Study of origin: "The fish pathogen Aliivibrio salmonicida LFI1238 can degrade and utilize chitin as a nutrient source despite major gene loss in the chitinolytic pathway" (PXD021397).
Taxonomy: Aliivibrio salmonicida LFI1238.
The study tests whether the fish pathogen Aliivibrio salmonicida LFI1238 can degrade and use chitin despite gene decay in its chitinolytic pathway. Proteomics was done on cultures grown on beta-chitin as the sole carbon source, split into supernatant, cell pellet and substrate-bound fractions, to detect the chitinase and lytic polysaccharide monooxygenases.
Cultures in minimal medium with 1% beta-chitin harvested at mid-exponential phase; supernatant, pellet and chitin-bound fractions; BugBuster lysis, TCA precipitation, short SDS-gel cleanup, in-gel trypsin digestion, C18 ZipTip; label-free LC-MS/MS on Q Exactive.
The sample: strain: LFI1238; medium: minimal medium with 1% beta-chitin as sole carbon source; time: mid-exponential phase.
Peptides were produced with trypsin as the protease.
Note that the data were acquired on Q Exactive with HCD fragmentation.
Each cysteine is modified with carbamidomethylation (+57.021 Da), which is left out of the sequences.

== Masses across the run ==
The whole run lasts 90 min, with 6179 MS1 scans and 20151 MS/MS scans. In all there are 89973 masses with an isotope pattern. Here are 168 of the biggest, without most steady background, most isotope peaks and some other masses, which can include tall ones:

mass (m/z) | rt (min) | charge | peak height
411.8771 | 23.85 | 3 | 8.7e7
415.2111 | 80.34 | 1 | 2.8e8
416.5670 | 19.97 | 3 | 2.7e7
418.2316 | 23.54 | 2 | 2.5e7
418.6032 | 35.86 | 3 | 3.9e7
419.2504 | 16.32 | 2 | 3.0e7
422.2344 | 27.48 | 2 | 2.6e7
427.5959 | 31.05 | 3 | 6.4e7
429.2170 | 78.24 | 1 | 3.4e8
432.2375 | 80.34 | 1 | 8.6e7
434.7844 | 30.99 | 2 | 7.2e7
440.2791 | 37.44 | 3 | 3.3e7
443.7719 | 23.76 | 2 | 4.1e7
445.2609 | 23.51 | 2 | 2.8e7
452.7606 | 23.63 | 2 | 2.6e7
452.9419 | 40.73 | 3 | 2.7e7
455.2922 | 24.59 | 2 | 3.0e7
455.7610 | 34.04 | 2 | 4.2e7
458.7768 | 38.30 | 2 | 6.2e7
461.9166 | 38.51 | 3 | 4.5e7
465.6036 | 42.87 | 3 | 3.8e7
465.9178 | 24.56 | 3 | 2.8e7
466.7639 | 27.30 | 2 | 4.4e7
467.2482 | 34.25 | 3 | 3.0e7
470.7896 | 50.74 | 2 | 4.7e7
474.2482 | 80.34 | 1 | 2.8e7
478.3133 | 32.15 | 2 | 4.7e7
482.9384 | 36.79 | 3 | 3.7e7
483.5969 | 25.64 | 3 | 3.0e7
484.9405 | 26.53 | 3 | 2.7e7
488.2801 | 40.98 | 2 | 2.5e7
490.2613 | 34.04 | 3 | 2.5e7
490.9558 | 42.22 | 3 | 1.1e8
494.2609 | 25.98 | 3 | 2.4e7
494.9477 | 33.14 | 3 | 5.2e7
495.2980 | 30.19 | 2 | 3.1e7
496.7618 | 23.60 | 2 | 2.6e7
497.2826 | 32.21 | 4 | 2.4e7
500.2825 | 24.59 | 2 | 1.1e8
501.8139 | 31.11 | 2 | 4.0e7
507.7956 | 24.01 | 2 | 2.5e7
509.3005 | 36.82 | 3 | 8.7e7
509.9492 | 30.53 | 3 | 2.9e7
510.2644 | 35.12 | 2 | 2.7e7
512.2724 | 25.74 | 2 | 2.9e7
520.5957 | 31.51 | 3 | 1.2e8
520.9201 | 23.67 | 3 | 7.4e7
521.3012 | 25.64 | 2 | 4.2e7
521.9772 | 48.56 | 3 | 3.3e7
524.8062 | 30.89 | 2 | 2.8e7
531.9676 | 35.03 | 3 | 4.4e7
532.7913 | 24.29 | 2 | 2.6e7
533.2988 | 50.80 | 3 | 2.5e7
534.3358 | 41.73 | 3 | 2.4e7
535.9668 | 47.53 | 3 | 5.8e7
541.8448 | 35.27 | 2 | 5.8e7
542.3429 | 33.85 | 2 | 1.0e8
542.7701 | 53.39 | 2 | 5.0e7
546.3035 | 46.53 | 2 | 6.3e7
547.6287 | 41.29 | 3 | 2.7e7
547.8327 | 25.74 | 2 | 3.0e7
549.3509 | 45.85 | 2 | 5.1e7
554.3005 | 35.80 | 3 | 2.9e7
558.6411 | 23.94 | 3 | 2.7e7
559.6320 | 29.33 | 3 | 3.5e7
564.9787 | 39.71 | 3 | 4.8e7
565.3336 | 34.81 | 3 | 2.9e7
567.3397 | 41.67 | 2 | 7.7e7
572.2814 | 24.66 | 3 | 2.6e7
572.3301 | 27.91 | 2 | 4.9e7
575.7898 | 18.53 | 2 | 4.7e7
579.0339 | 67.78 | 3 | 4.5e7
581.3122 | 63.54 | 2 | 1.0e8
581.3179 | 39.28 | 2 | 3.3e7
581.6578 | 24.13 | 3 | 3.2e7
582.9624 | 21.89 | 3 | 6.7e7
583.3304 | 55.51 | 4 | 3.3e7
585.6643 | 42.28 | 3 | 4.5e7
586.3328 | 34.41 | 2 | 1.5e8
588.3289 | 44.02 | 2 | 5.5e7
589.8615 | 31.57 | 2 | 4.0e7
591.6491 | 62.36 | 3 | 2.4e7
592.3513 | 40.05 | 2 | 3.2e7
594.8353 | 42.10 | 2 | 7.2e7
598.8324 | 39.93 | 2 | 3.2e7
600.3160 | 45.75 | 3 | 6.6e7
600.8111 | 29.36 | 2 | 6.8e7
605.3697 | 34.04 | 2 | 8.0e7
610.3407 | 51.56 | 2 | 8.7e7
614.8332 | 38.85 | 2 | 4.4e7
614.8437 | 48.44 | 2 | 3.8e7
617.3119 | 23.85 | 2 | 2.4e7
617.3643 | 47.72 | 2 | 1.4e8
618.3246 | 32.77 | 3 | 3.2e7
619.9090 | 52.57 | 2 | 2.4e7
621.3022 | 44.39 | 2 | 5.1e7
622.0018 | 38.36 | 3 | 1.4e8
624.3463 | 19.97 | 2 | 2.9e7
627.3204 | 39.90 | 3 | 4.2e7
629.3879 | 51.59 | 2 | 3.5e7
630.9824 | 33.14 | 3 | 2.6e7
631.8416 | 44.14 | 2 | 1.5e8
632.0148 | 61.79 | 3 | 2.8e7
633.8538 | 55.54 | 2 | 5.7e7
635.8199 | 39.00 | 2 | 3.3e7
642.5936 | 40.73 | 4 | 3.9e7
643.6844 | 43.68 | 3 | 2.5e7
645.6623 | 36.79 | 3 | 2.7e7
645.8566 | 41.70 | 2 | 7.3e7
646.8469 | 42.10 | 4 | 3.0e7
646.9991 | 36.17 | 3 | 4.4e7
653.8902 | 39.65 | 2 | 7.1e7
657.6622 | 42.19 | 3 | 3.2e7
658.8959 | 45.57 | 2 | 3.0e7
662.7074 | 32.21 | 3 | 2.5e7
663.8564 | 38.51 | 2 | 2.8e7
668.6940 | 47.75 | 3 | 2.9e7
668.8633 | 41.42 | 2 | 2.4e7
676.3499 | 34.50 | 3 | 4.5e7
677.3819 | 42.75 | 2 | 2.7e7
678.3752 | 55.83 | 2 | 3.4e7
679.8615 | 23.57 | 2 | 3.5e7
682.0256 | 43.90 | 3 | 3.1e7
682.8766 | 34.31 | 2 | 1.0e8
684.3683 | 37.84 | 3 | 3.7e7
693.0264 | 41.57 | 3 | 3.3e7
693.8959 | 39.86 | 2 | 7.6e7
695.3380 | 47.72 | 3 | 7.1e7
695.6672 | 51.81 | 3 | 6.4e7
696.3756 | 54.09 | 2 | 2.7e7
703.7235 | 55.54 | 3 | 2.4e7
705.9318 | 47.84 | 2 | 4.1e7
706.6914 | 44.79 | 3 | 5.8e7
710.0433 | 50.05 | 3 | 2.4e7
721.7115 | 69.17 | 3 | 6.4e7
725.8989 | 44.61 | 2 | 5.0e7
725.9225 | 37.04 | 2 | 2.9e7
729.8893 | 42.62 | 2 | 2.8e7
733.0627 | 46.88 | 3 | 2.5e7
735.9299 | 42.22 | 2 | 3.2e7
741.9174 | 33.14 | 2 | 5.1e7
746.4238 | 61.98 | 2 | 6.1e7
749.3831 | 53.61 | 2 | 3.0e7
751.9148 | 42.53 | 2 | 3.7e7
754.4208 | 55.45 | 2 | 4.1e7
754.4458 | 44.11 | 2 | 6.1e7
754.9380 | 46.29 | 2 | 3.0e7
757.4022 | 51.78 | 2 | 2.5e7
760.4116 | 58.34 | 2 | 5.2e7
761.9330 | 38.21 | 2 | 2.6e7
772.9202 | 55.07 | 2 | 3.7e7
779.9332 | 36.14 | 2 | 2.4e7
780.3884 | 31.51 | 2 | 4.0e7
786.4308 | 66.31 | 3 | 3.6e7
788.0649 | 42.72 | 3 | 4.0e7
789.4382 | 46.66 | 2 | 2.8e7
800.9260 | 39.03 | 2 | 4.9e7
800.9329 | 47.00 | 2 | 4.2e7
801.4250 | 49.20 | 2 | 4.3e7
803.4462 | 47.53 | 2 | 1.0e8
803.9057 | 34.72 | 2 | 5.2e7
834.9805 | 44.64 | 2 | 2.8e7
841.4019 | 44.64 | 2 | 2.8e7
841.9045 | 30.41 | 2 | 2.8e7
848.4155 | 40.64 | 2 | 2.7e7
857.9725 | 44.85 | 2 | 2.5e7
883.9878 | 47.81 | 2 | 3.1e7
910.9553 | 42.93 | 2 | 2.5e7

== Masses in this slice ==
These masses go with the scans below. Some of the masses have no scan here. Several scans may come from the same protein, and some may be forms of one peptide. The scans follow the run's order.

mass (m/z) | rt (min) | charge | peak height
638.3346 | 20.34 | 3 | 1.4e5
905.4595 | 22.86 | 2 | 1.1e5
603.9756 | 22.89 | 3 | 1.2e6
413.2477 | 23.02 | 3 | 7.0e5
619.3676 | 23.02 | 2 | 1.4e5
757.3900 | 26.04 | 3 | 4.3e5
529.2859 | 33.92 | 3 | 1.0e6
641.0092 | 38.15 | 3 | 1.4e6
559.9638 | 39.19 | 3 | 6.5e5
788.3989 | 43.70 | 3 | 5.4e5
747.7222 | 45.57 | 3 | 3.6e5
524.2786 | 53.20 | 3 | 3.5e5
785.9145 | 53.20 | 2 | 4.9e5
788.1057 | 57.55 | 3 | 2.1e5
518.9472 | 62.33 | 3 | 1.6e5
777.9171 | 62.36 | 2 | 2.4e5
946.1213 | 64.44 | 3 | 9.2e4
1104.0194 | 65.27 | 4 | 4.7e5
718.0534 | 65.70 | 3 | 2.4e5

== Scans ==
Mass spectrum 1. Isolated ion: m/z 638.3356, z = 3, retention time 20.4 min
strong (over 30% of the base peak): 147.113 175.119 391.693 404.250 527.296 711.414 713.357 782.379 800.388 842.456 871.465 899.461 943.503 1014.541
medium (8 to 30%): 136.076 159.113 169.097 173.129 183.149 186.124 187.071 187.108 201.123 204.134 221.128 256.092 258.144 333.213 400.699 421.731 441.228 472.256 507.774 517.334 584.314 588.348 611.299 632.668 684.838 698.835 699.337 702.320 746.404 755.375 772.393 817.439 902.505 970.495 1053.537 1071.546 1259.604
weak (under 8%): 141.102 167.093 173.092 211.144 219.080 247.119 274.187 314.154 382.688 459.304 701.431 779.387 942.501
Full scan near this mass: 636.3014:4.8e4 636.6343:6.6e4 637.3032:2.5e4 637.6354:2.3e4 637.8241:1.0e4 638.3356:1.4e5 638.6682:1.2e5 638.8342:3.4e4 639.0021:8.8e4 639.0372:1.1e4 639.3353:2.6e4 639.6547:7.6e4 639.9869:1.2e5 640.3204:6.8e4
Best hit: RIAGEGESVATMGHLASVK
P(correct): 99%
Other contenders: n/a
Protein: Beta-ketoacyl-[acyl-carrier-protein] synthase III (fabH, B6EIZ8)
Peak labels: 147.113 -> y1 | 333.213 -> y3 | 404.250 -> y4 | 517.334 -> y5 | 711.414 -> y7 | 842.456 -> y8 | 421.731 -> y8++ | 943.503 -> y9 | 472.256 -> y9++ | 1014.541 -> y10 | 507.774 -> y10++ | 527.296 -> b5 | 584.314 -> b6 | 713.357 -> b7 | 800.388 -> b8 | 400.699 -> b8++ | 899.461 -> b9 | 970.495 -> b10 | 1071.546 -> b11 | 1259.604 -> b13 | 698.835 -> b14++ | 755.375 -> b15++ | 782.379 -> b8-H2O | 391.693 -> b8-H2O++ | 441.228 -> b9-H2O++ | 1053.537 -> b11-H2O | 772.393 -> a8 | 871.465 -> a9 | 942.501 -> a10 | 159.113 -> internal SV-CO | 169.097 -> internal SV-H2O | 173.092 -> internal AT | 187.071 -> internal GE | 187.108 -> internal SV | 258.144 -> internal SVA | 699.337 -> b14++ 13C

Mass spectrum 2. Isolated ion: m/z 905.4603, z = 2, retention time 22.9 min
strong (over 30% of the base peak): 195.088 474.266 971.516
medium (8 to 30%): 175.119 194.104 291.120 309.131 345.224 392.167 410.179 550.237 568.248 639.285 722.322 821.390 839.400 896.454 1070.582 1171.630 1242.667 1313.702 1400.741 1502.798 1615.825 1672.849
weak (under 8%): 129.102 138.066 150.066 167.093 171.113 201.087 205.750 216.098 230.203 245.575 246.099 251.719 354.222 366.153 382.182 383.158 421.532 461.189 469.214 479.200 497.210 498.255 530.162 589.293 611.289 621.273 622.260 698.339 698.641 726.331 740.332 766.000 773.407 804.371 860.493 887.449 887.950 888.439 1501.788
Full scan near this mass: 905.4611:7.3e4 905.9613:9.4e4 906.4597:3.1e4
Best hit: HGNTSAATVPTALDEAVR
P(correct): 99%
Other contenders: n/a
Protein: Beta-ketoacyl-[acyl-carrier-protein] synthase III (fabH, B6EIZ8)
Peak labels: 175.119 -> y1 | 345.224 -> y3 | 474.266 -> y4 | 589.293 -> y5 | 971.516 -> y9 | 1070.582 -> y10 | 1171.630 -> y11 | 1242.667 -> y12 | 1313.702 -> y13 | 1400.741 -> y14 | 1501.788 -> y15 | 1615.825 -> y16 | 1672.849 -> y17 | 195.088 -> b2 | 309.131 -> b3 | 410.179 -> b4 | 497.210 -> b5 | 568.248 -> b6 | 639.285 -> b7 | 740.332 -> b8 | 839.400 -> b9 | 291.120 -> b3-H2O | 392.167 -> b4-H2O | 479.200 -> b5-H2O | 550.237 -> b6-H2O | 621.273 -> b7-H2O | 622.260 -> b7-NH3 | 722.322 -> b8-H2O | 821.390 -> b9-H2O | 167.093 -> a2 | 382.182 -> a4 | 469.214 -> a5 | 611.289 -> a7 | 896.454 -> precursor-H2O++ | 171.113 -> internal AV | 201.087 -> internal EA | 216.098 -> internal NT | 498.255 -> internal PTALD

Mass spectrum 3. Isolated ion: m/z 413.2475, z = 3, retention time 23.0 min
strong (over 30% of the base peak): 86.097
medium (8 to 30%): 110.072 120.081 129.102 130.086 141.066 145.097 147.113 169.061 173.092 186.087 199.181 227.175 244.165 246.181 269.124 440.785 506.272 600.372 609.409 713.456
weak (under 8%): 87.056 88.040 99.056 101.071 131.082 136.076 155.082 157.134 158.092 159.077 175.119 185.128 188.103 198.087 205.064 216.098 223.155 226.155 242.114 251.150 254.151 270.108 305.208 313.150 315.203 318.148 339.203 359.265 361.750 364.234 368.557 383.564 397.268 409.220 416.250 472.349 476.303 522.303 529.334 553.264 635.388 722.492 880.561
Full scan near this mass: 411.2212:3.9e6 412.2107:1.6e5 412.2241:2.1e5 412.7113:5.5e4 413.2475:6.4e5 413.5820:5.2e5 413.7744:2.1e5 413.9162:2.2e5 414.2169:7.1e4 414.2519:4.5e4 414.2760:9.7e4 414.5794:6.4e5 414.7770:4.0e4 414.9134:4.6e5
Best hit: ANTASALHILVK
P(correct): 99%
Other contenders: n/a
Protein: peptidylprolyl isomerase (ppiC, B6ERC1)
Peak labels: 147.113 -> y1 | 246.181 -> y2 | 359.265 -> y3 | 472.349 -> y4 | 609.409 -> y5 | 305.208 -> y5++ | 722.492 -> y6 | 361.750 -> y6++ | 397.268 -> y7++ | 880.561 -> y8 | 440.785 -> y8++ | 476.303 -> y9++ | 186.087 -> b2 | 129.102 -> y1-H2O | 130.086 -> y1-NH3 | 169.061 -> b2-NH3 | 269.124 -> b3-H2O | 270.108 -> b3-NH3 | 158.092 -> a2 | 131.082 -> internal AS-CO | 141.066 -> internal AS-H2O | 145.097 -> internal TA-CO | 155.082 -> internal TA-H2O | 157.134 -> internal AL-CO | 159.077 -> internal AS | 173.092 -> internal TA | 185.128 -> internal AL | 188.103 -> internal NT-CO | 198.087 -> internal NT-H2O | 199.181 -> internal IL-CO | 216.098 -> internal NT | 223.155 -> internal LH-CO | 227.175 -> internal IL | 251.150 -> internal LH | 364.234 -> internal LHI | 409.220 -> internal SALH | 86.097 -> imm. L/I | 87.056 -> imm. N | 110.072 -> imm. H

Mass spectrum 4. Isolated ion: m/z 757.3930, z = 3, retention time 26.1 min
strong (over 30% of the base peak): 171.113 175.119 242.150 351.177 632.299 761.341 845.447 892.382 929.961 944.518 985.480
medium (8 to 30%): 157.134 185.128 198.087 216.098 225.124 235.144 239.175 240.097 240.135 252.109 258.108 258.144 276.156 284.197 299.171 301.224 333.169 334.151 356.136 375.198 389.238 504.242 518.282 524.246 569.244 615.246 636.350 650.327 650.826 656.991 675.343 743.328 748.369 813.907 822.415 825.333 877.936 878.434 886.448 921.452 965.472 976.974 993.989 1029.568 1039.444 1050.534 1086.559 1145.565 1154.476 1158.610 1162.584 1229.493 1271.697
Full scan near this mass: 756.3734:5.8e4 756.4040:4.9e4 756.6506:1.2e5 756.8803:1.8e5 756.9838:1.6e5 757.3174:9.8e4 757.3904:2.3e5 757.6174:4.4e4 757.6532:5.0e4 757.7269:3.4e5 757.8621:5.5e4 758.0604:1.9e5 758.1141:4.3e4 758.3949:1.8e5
Best hit: VALQSQENELEQQRVELEK
P(correct): 99%
Other contenders: n/a
Protein: Membrane protein (VSAL_II0066, B6EQ53)
Peak labels: 276.156 -> y2 | 389.238 -> y3 | 518.282 -> y4 | 1029.568 -> y8 | 1158.610 -> y9 | 1271.697 -> y10 | 636.350 -> y10++ | 822.415 -> y13++ | 886.448 -> y14++ | 929.961 -> y15++ | 993.989 -> y16++ | 1050.534 -> y17++ | 171.113 -> b2 | 284.197 -> b3 | 258.144 -> y2-H2O | 813.907 -> y13-NH3++ | 877.936 -> y14-NH3++ | 921.452 -> y15-NH3++ | 985.480 -> y16-NH3++ | 878.434 -> y14-NH3++ 13C
Probable co-eluting peptide: TGEVHDGESTTDFMEQEAER (3+), giving 175.119 -> y1 | 375.198 -> y3 | 504.242 -> y4 | 524.246 -> b5 | 632.299 -> y5 | 761.341 -> y6 | 825.333 -> b8 | 892.382 -> y7 | 1039.444 -> y8 | 1154.476 -> y9 | 1229.493 -> b12

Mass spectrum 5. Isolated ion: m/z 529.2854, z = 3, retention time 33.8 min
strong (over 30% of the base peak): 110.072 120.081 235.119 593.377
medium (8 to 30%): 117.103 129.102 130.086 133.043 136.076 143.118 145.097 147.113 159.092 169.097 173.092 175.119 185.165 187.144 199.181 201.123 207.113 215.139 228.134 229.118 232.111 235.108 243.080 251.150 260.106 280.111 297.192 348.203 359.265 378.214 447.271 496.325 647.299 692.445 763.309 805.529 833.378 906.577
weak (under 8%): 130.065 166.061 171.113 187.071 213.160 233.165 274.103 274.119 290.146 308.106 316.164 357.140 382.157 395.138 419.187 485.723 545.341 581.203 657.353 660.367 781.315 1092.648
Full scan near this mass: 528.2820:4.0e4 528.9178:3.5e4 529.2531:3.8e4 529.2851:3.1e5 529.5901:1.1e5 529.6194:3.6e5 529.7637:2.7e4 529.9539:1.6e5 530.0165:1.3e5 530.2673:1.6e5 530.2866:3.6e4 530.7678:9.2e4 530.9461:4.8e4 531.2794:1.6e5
Best hit: VCFSGETLVPHLVK
P(correct): 99%
Other contenders: n/a
Protein: peptidylprolyl isomerase (ppiC, B6ERC1)
Peak labels: 147.113 -> y1 | 359.265 -> y3 | 496.325 -> y4 | 593.377 -> y5 | 297.192 -> y5++ | 692.445 -> y6 | 805.529 -> y7 | 906.577 -> y8 | 1092.648 -> y10 | 260.106 -> b2 | 781.315 -> b7 | 129.102 -> y1-H2O | 130.086 -> y1-NH3 | 763.309 -> b7-H2O | 232.111 -> a2 | 274.103 -> internal SGE | 348.203 -> internal PHL | 395.138 -> internal CFS | 447.271 -> internal LVPH | 110.072 -> imm. H | 120.081 -> imm. F | 133.043 -> imm. C(cam)

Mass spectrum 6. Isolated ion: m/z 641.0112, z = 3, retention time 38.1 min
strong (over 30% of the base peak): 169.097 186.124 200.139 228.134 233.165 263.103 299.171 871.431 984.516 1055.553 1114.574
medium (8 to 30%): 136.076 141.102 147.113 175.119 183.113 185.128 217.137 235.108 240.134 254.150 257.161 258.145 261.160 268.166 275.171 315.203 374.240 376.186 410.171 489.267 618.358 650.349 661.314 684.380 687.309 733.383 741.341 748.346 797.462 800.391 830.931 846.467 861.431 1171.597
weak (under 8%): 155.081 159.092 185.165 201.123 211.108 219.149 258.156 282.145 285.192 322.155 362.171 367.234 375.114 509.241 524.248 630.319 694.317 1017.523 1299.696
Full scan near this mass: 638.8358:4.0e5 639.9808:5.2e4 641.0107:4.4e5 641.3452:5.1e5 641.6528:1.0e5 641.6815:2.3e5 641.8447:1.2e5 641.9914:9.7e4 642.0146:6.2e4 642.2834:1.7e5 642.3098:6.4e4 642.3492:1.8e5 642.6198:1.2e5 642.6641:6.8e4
Best hit: no reliable match
Seems to contain ions of: NLAIALYYGER (2+), giving 175.119 -> y1 | 228.134 -> b2 | 299.171 -> b3 | 524.248 -> y4 | 687.309 -> y5 | 800.391 -> y6 | 871.431 -> y7 | 984.516 -> y8 | 1055.553 -> y9

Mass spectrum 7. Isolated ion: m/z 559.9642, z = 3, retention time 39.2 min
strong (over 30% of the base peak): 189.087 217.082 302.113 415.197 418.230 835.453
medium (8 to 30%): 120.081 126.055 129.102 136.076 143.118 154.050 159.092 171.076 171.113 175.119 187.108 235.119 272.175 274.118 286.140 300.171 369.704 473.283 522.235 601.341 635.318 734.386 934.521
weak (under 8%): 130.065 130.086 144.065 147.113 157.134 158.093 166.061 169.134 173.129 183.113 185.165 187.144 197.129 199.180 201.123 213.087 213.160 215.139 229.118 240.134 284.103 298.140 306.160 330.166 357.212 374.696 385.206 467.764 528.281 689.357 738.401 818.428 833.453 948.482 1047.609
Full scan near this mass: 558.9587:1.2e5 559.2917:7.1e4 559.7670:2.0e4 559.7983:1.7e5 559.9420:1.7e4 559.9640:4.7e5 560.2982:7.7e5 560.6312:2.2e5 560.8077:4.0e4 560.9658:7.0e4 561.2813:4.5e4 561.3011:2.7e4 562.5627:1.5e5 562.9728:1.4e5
Best hit: SELDWLVPHQANLR
P(correct): 99%
Other contenders: n/a
Protein: Beta-ketoacyl-[acyl-carrier-protein] synthase III (fabH, B6EIZ8)
Peak labels: 175.119 -> y1 | 473.283 -> y4 | 601.341 -> y5 | 738.401 -> y6 | 369.704 -> y6++ | 835.453 -> y7 | 418.230 -> y7++ | 934.521 -> y8 | 467.764 -> y8++ | 1047.609 -> y9 | 217.082 -> b2 | 330.166 -> b3 | 158.093 -> y1-NH3 | 818.428 -> y7-NH3 | 189.087 -> a2 | 169.134 -> internal VP-CO | 185.165 -> internal LV-CO | 197.129 -> internal VP | 201.123 -> internal LD-CO | 213.160 -> internal LV | 229.118 -> internal LD | 235.119 -> internal PH | 272.175 -> internal WL-CO | 274.118 -> internal DW-CO | 300.171 -> internal WL | 302.113 -> internal DW | 415.197 -> internal LDW | 528.281 -> internal LDWL | 159.092 -> imm. W
Probable co-eluting peptide: GIDVVLSEMR (2+), giving 171.113 -> b2 | 286.140 -> b3 | 306.160 -> y2 | 385.206 -> b4 | 522.235 -> y4 | 635.318 -> y5 | 734.386 -> y6 | 833.453 -> y7 | 948.482 -> y8

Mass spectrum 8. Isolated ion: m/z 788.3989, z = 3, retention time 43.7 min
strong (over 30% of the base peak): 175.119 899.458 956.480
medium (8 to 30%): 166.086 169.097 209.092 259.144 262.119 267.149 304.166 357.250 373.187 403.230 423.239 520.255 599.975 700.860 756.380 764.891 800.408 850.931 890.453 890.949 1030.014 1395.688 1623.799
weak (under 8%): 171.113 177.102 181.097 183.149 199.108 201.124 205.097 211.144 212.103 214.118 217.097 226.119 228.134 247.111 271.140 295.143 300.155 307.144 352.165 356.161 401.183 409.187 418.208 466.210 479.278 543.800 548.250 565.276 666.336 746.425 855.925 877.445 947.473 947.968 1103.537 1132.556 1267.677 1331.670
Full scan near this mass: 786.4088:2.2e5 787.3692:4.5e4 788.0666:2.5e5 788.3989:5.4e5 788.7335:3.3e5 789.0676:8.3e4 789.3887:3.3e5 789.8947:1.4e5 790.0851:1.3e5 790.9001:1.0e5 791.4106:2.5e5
Best hit: no peptide assigned

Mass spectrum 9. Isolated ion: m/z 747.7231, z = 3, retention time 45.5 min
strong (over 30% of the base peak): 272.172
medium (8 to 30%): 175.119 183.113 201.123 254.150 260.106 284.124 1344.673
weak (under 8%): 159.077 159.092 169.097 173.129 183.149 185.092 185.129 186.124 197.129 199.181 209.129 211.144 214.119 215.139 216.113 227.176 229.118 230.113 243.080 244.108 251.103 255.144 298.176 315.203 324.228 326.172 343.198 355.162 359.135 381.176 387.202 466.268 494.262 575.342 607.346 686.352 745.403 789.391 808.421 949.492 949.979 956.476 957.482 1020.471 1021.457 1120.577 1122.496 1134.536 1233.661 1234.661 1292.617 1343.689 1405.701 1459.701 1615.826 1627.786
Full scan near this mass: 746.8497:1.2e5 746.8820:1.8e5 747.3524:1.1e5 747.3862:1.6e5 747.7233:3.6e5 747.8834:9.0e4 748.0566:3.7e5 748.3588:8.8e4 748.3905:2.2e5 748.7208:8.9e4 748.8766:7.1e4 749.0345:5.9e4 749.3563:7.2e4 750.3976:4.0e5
Best hit: no reliable match

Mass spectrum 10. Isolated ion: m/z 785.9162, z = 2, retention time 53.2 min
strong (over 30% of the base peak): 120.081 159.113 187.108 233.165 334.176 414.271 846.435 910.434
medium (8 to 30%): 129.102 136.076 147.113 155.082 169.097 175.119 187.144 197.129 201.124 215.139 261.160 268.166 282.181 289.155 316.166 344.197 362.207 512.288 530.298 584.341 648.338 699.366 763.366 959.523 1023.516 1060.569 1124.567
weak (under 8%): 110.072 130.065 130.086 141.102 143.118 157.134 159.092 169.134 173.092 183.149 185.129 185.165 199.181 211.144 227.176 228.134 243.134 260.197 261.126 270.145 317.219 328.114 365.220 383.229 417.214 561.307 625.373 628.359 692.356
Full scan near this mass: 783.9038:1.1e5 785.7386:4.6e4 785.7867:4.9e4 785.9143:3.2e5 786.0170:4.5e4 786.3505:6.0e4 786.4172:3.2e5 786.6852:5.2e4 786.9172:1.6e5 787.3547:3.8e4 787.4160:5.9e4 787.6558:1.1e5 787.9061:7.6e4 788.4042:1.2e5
Best hit: SVFLTLFDSM[Oxidation]PGLK
P(correct): 99%
Other contenders: n/a
Protein: Heme binding protein (VSAL_II1013, B6ESS0)
Peak labels: 147.113 -> y1 | 260.197 -> y2 | 317.219 -> y3 | 414.271 -> y4 | 561.307 -> y5 | 648.338 -> y6 | 763.366 -> y7 | 910.434 -> y8 | 1023.516 -> y9 | 1124.567 -> y10 | 187.108 -> b2 | 334.176 -> b3 | 129.102 -> y1-H2O | 130.086 -> y1-NH3 | 584.341 -> y6-CH4SO | 699.366 -> y7-CH4SO | 846.435 -> y8-CH4SO | 959.523 -> y9-CH4SO | 1060.569 -> y10-CH4SO | 169.097 -> b2-H2O | 316.166 -> b3-H2O | 530.298 -> b5-H2O | 159.113 -> a2 | 155.082 -> internal PG | 187.144 -> internal LT-CO | 197.129 -> internal LT-H2O | 215.139 -> internal LT | 233.165 -> internal FL-CO | 261.160 -> internal FL | 268.166 -> internal PGL | 344.197 -> internal FLT-H2O | 362.207 -> internal FLT | 120.081 -> imm. F

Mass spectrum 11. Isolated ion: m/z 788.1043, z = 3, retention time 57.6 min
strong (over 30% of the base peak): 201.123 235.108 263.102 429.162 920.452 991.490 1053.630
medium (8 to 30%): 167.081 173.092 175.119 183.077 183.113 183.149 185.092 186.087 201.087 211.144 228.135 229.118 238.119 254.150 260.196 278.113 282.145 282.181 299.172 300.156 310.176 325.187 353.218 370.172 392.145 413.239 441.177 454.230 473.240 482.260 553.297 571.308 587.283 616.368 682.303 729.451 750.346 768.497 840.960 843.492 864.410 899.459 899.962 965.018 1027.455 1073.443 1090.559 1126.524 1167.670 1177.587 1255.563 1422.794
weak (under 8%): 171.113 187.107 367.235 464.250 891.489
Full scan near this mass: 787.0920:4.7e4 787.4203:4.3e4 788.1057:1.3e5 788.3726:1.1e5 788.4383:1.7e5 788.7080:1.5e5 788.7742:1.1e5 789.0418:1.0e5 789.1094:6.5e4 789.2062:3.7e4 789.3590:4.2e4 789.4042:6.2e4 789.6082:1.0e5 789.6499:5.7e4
Best hit: EAVVTAINAAPSANPINIAADVLK
P(correct): 90%
Other contenders: n/a
Protein: Integral membrane component of multidrug efflux system (VSAL_I0089, B6EP35)
Peak labels: 260.196 -> y2 | 616.368 -> y6 | 729.451 -> y7 | 843.492 -> y8 | 1053.630 -> y10 | 1167.670 -> y11 | 1422.794 -> y14 | 201.087 -> b2 | 300.156 -> b3 | 571.308 -> b6 | 183.077 -> b2-H2O | 282.145 -> b3-H2O | 482.260 -> b5-H2O | 553.297 -> b6-H2O | 173.092 -> a2 | 299.172 -> internal AIN | 325.187 -> internal NPI | 370.172 -> internal PSAN
Probable co-eluting peptide: DFEPSEDPGVISVAGIYNYYK (3+), giving 263.102 -> b2 | 310.176 -> y2 | 392.145 -> b3 | 473.240 -> y3 | 587.283 -> y4 | 750.346 -> y5 | 920.452 -> y7 | 991.490 -> y8 | 1073.443 -> b10 | 1090.559 -> y9 | 1177.587 -> y10

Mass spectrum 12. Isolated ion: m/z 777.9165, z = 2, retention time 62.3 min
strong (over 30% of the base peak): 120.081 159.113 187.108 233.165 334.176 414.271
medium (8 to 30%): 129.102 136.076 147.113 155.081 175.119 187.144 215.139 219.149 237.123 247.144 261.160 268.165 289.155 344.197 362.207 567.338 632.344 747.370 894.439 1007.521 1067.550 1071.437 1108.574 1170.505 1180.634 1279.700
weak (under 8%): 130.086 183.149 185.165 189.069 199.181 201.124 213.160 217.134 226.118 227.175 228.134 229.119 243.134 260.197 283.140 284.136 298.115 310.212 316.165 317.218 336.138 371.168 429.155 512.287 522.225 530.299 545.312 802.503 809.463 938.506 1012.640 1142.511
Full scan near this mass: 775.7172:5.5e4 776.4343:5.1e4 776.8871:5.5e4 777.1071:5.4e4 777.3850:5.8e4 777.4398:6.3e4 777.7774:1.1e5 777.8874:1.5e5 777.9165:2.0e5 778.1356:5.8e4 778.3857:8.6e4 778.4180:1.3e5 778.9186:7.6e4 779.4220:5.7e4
Relative to scan 10, this peptide measures about 16.00 Da lighter. The peaks in common include scan 10's b2, b3, y1, y2, y3 and y4. Shifted by that mass: scan 10's y5 to 545.312, y6 to 632.344, y7 to 747.370, y8 to 894.439, y9 to 1007.521.
Best hit: SVFLTLFDSMPGLK
P(correct): 99%
Other contenders: n/a
Protein: Heme binding protein (VSAL_II1013, B6ESS0)
Peak labels: 147.113 -> y1 | 260.197 -> y2 | 317.218 -> y3 | 414.271 -> y4 | 545.312 -> y5 | 632.344 -> y6 | 747.370 -> y7 | 894.439 -> y8 | 1007.521 -> y9 | 1108.574 -> y10 | 187.108 -> b2 | 334.176 -> b3 | 129.102 -> y1-H2O | 130.086 -> y1-NH3 | 316.165 -> b3-H2O | 530.299 -> b5-H2O | 159.113 -> a2 | 155.081 -> internal PG | 187.144 -> internal LT-CO | 215.139 -> internal LT | 219.149 -> internal VF-CO | 233.165 -> internal FL-CO | 247.144 -> internal VF | 261.160 -> internal FL | 268.165 -> internal PGL | 344.197 -> internal FLT-H2O | 362.207 -> internal FLT | 120.081 -> imm. F
Probable co-eluting peptide: TYDTDRDGFVISGGGGMVVIEELEHALAR (4+), giving 175.119 -> y1 | 567.338 -> y5 | 809.463 -> y7 | 938.506 -> y8 | 1067.550 -> y9 | 1071.437 -> b9 | 1170.505 -> b10 | 1180.634 -> y10 | 1279.700 -> y11

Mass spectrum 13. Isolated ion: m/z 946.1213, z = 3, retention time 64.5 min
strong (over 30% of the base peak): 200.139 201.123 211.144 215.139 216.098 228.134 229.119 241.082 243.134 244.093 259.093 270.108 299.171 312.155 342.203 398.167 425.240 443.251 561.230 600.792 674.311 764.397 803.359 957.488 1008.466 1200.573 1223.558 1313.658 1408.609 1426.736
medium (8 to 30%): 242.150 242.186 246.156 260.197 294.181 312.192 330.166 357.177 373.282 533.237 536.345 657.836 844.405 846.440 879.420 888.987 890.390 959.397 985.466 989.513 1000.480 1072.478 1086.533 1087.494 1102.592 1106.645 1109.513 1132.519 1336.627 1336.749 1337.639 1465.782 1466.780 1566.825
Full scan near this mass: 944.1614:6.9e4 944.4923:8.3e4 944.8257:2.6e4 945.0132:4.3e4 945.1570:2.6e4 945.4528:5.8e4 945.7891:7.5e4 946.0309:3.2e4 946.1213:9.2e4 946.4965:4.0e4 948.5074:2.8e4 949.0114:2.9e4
Best hit: IKLSDDGDLENLIPGDQYLESIEEE at M+2
P(correct): 90%
Other contenders: n/a
Protein: Glycine cleavage system H protein (gcvH, B6ES34)
Peak labels: 1408.609 -> y12 | 242.186 -> b2 | 844.405 -> b8 | 957.488 -> b9 | 1086.533 -> b10 | 1200.573 -> b11 | 600.792 -> b11++ | 1313.658 -> b12 | 1426.736 -> b13 | 259.093 -> y2-H2O | 985.466 -> b18-NH3++ | 270.108 -> internal PGD | 312.155 -> internal LES-H2O | 330.166 -> internal LES | 357.177 -> internal LEN | 398.167 -> internal PGDQ | 443.251 -> internal LESI | 561.230 -> internal PGDQY | 674.311 -> internal PGDQYL

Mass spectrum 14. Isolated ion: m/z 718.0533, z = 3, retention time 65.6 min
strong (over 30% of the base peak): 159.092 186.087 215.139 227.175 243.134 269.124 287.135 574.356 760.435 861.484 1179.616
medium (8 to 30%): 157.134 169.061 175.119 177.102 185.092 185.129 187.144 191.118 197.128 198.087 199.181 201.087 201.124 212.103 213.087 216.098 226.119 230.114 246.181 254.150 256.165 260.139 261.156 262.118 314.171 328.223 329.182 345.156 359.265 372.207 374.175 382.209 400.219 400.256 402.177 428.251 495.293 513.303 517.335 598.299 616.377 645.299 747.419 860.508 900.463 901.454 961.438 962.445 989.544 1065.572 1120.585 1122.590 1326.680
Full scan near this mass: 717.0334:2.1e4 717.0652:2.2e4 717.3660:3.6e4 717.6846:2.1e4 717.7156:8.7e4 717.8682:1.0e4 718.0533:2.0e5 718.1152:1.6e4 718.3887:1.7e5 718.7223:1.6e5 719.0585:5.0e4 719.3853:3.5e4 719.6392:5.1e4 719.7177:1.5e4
Best hit: GQTLLLEAFGGGFTWGSALVK
P(correct): 99%
Other contenders: n/a
Protein: Beta-ketoacyl-[acyl-carrier-protein] synthase III (fabH, B6EIZ8)
Peak labels: 246.181 -> y2 | 359.265 -> y3 | 517.335 -> y5 | 574.356 -> y6 | 760.435 -> y7 | 861.484 -> y8 | 1065.572 -> y10 | 1122.590 -> y11 | 1179.616 -> y12 | 1326.680 -> y13 | 186.087 -> b2 | 287.135 -> b3 | 400.219 -> b4 | 513.303 -> b5 | 372.207 -> y7-NH3++ | 169.061 -> b2-NH3 | 269.124 -> b3-H2O | 382.209 -> b4-H2O | 495.293 -> b5-H2O | 157.134 -> internal AL-CO | 185.129 -> internal AL | 187.144 -> internal TL-CO | 197.128 -> internal TL-H2O | 198.087 -> internal GSA-H2O | 199.181 -> internal LL-CO | 201.087 -> internal EA | 212.103 -> internal QT-H2O | 215.139 -> internal TL | 216.098 -> internal GSA | 227.175 -> internal LL | 230.114 -> internal QT | 243.134 -> internal LE | 262.118 -> internal FGG | 314.171 -> internal LEA | 328.223 -> internal TLL | 329.182 -> internal GSAL | 345.156 -> internal TWG | 402.177 -> internal WGSA | 159.092 -> imm. W

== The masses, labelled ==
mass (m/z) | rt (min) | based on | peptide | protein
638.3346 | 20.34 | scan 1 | RIAGEGESVATMGHLASVK | fabH
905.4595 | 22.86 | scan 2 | HGNTSAATVPTALDEAVR | fabH
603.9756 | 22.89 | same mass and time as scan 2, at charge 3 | HGNTSAATVPTALDEAVR | fabH
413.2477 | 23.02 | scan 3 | ANTASALHILVK | ppiC
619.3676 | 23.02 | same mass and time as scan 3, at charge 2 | ANTASALHILVK | ppiC
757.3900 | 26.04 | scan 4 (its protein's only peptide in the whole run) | VALQSQENELEQQRVELEK | Membrane protein (B6EQ53) (rests on one peptide)
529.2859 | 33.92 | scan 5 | VCFSGETLVPHLVK | ppiC
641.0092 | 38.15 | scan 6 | unknown | -
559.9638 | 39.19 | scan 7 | SELDWLVPHQANLR | fabH
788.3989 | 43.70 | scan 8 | unknown | -
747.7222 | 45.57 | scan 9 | unknown | -
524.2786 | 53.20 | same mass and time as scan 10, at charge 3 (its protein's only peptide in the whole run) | SVFLTLFDSM[Oxidation]PGLK | Heme binding protein (B6ESS0) (rests on one peptide)
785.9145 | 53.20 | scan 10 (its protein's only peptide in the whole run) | SVFLTLFDSM[Oxidation]PGLK | Heme binding protein (B6ESS0) (rests on one peptide)
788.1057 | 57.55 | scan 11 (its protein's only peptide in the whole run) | EAVVTAINAAPSANPINIAADVLK | Integral membrane component of multidrug efflux system (B6EP35) (rests on one peptide)
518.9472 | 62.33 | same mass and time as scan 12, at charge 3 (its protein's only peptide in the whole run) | SVFLTLFDSMPGLK | Heme binding protein (B6ESS0) (rests on one peptide)
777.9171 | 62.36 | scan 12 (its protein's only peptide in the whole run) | SVFLTLFDSMPGLK | Heme binding protein (B6ESS0) (rests on one peptide)
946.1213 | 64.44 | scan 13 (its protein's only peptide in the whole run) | IKLSDDGDLENLIPGDQYLESIEEE at M+2 | gcvH (rests on one peptide)
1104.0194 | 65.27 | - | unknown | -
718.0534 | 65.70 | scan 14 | GQTLLLEAFGGGFTWGSALVK | fabH

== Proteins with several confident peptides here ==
- Scans 1, 2, 7 and 14: 4 peptides of Beta-ketoacyl-[acyl-carrier-protein] synthase III (fabH, B6EIZ8). These scans cover residues 43-61, 236-249, 272-289 and 296-316 of its 317 residues.
- Scans 3 and 5: 2 peptides of peptidylprolyl isomerase (ppiC, B6ERC1). These scans cover residues 2-13 and 65-78 of its 92 residues.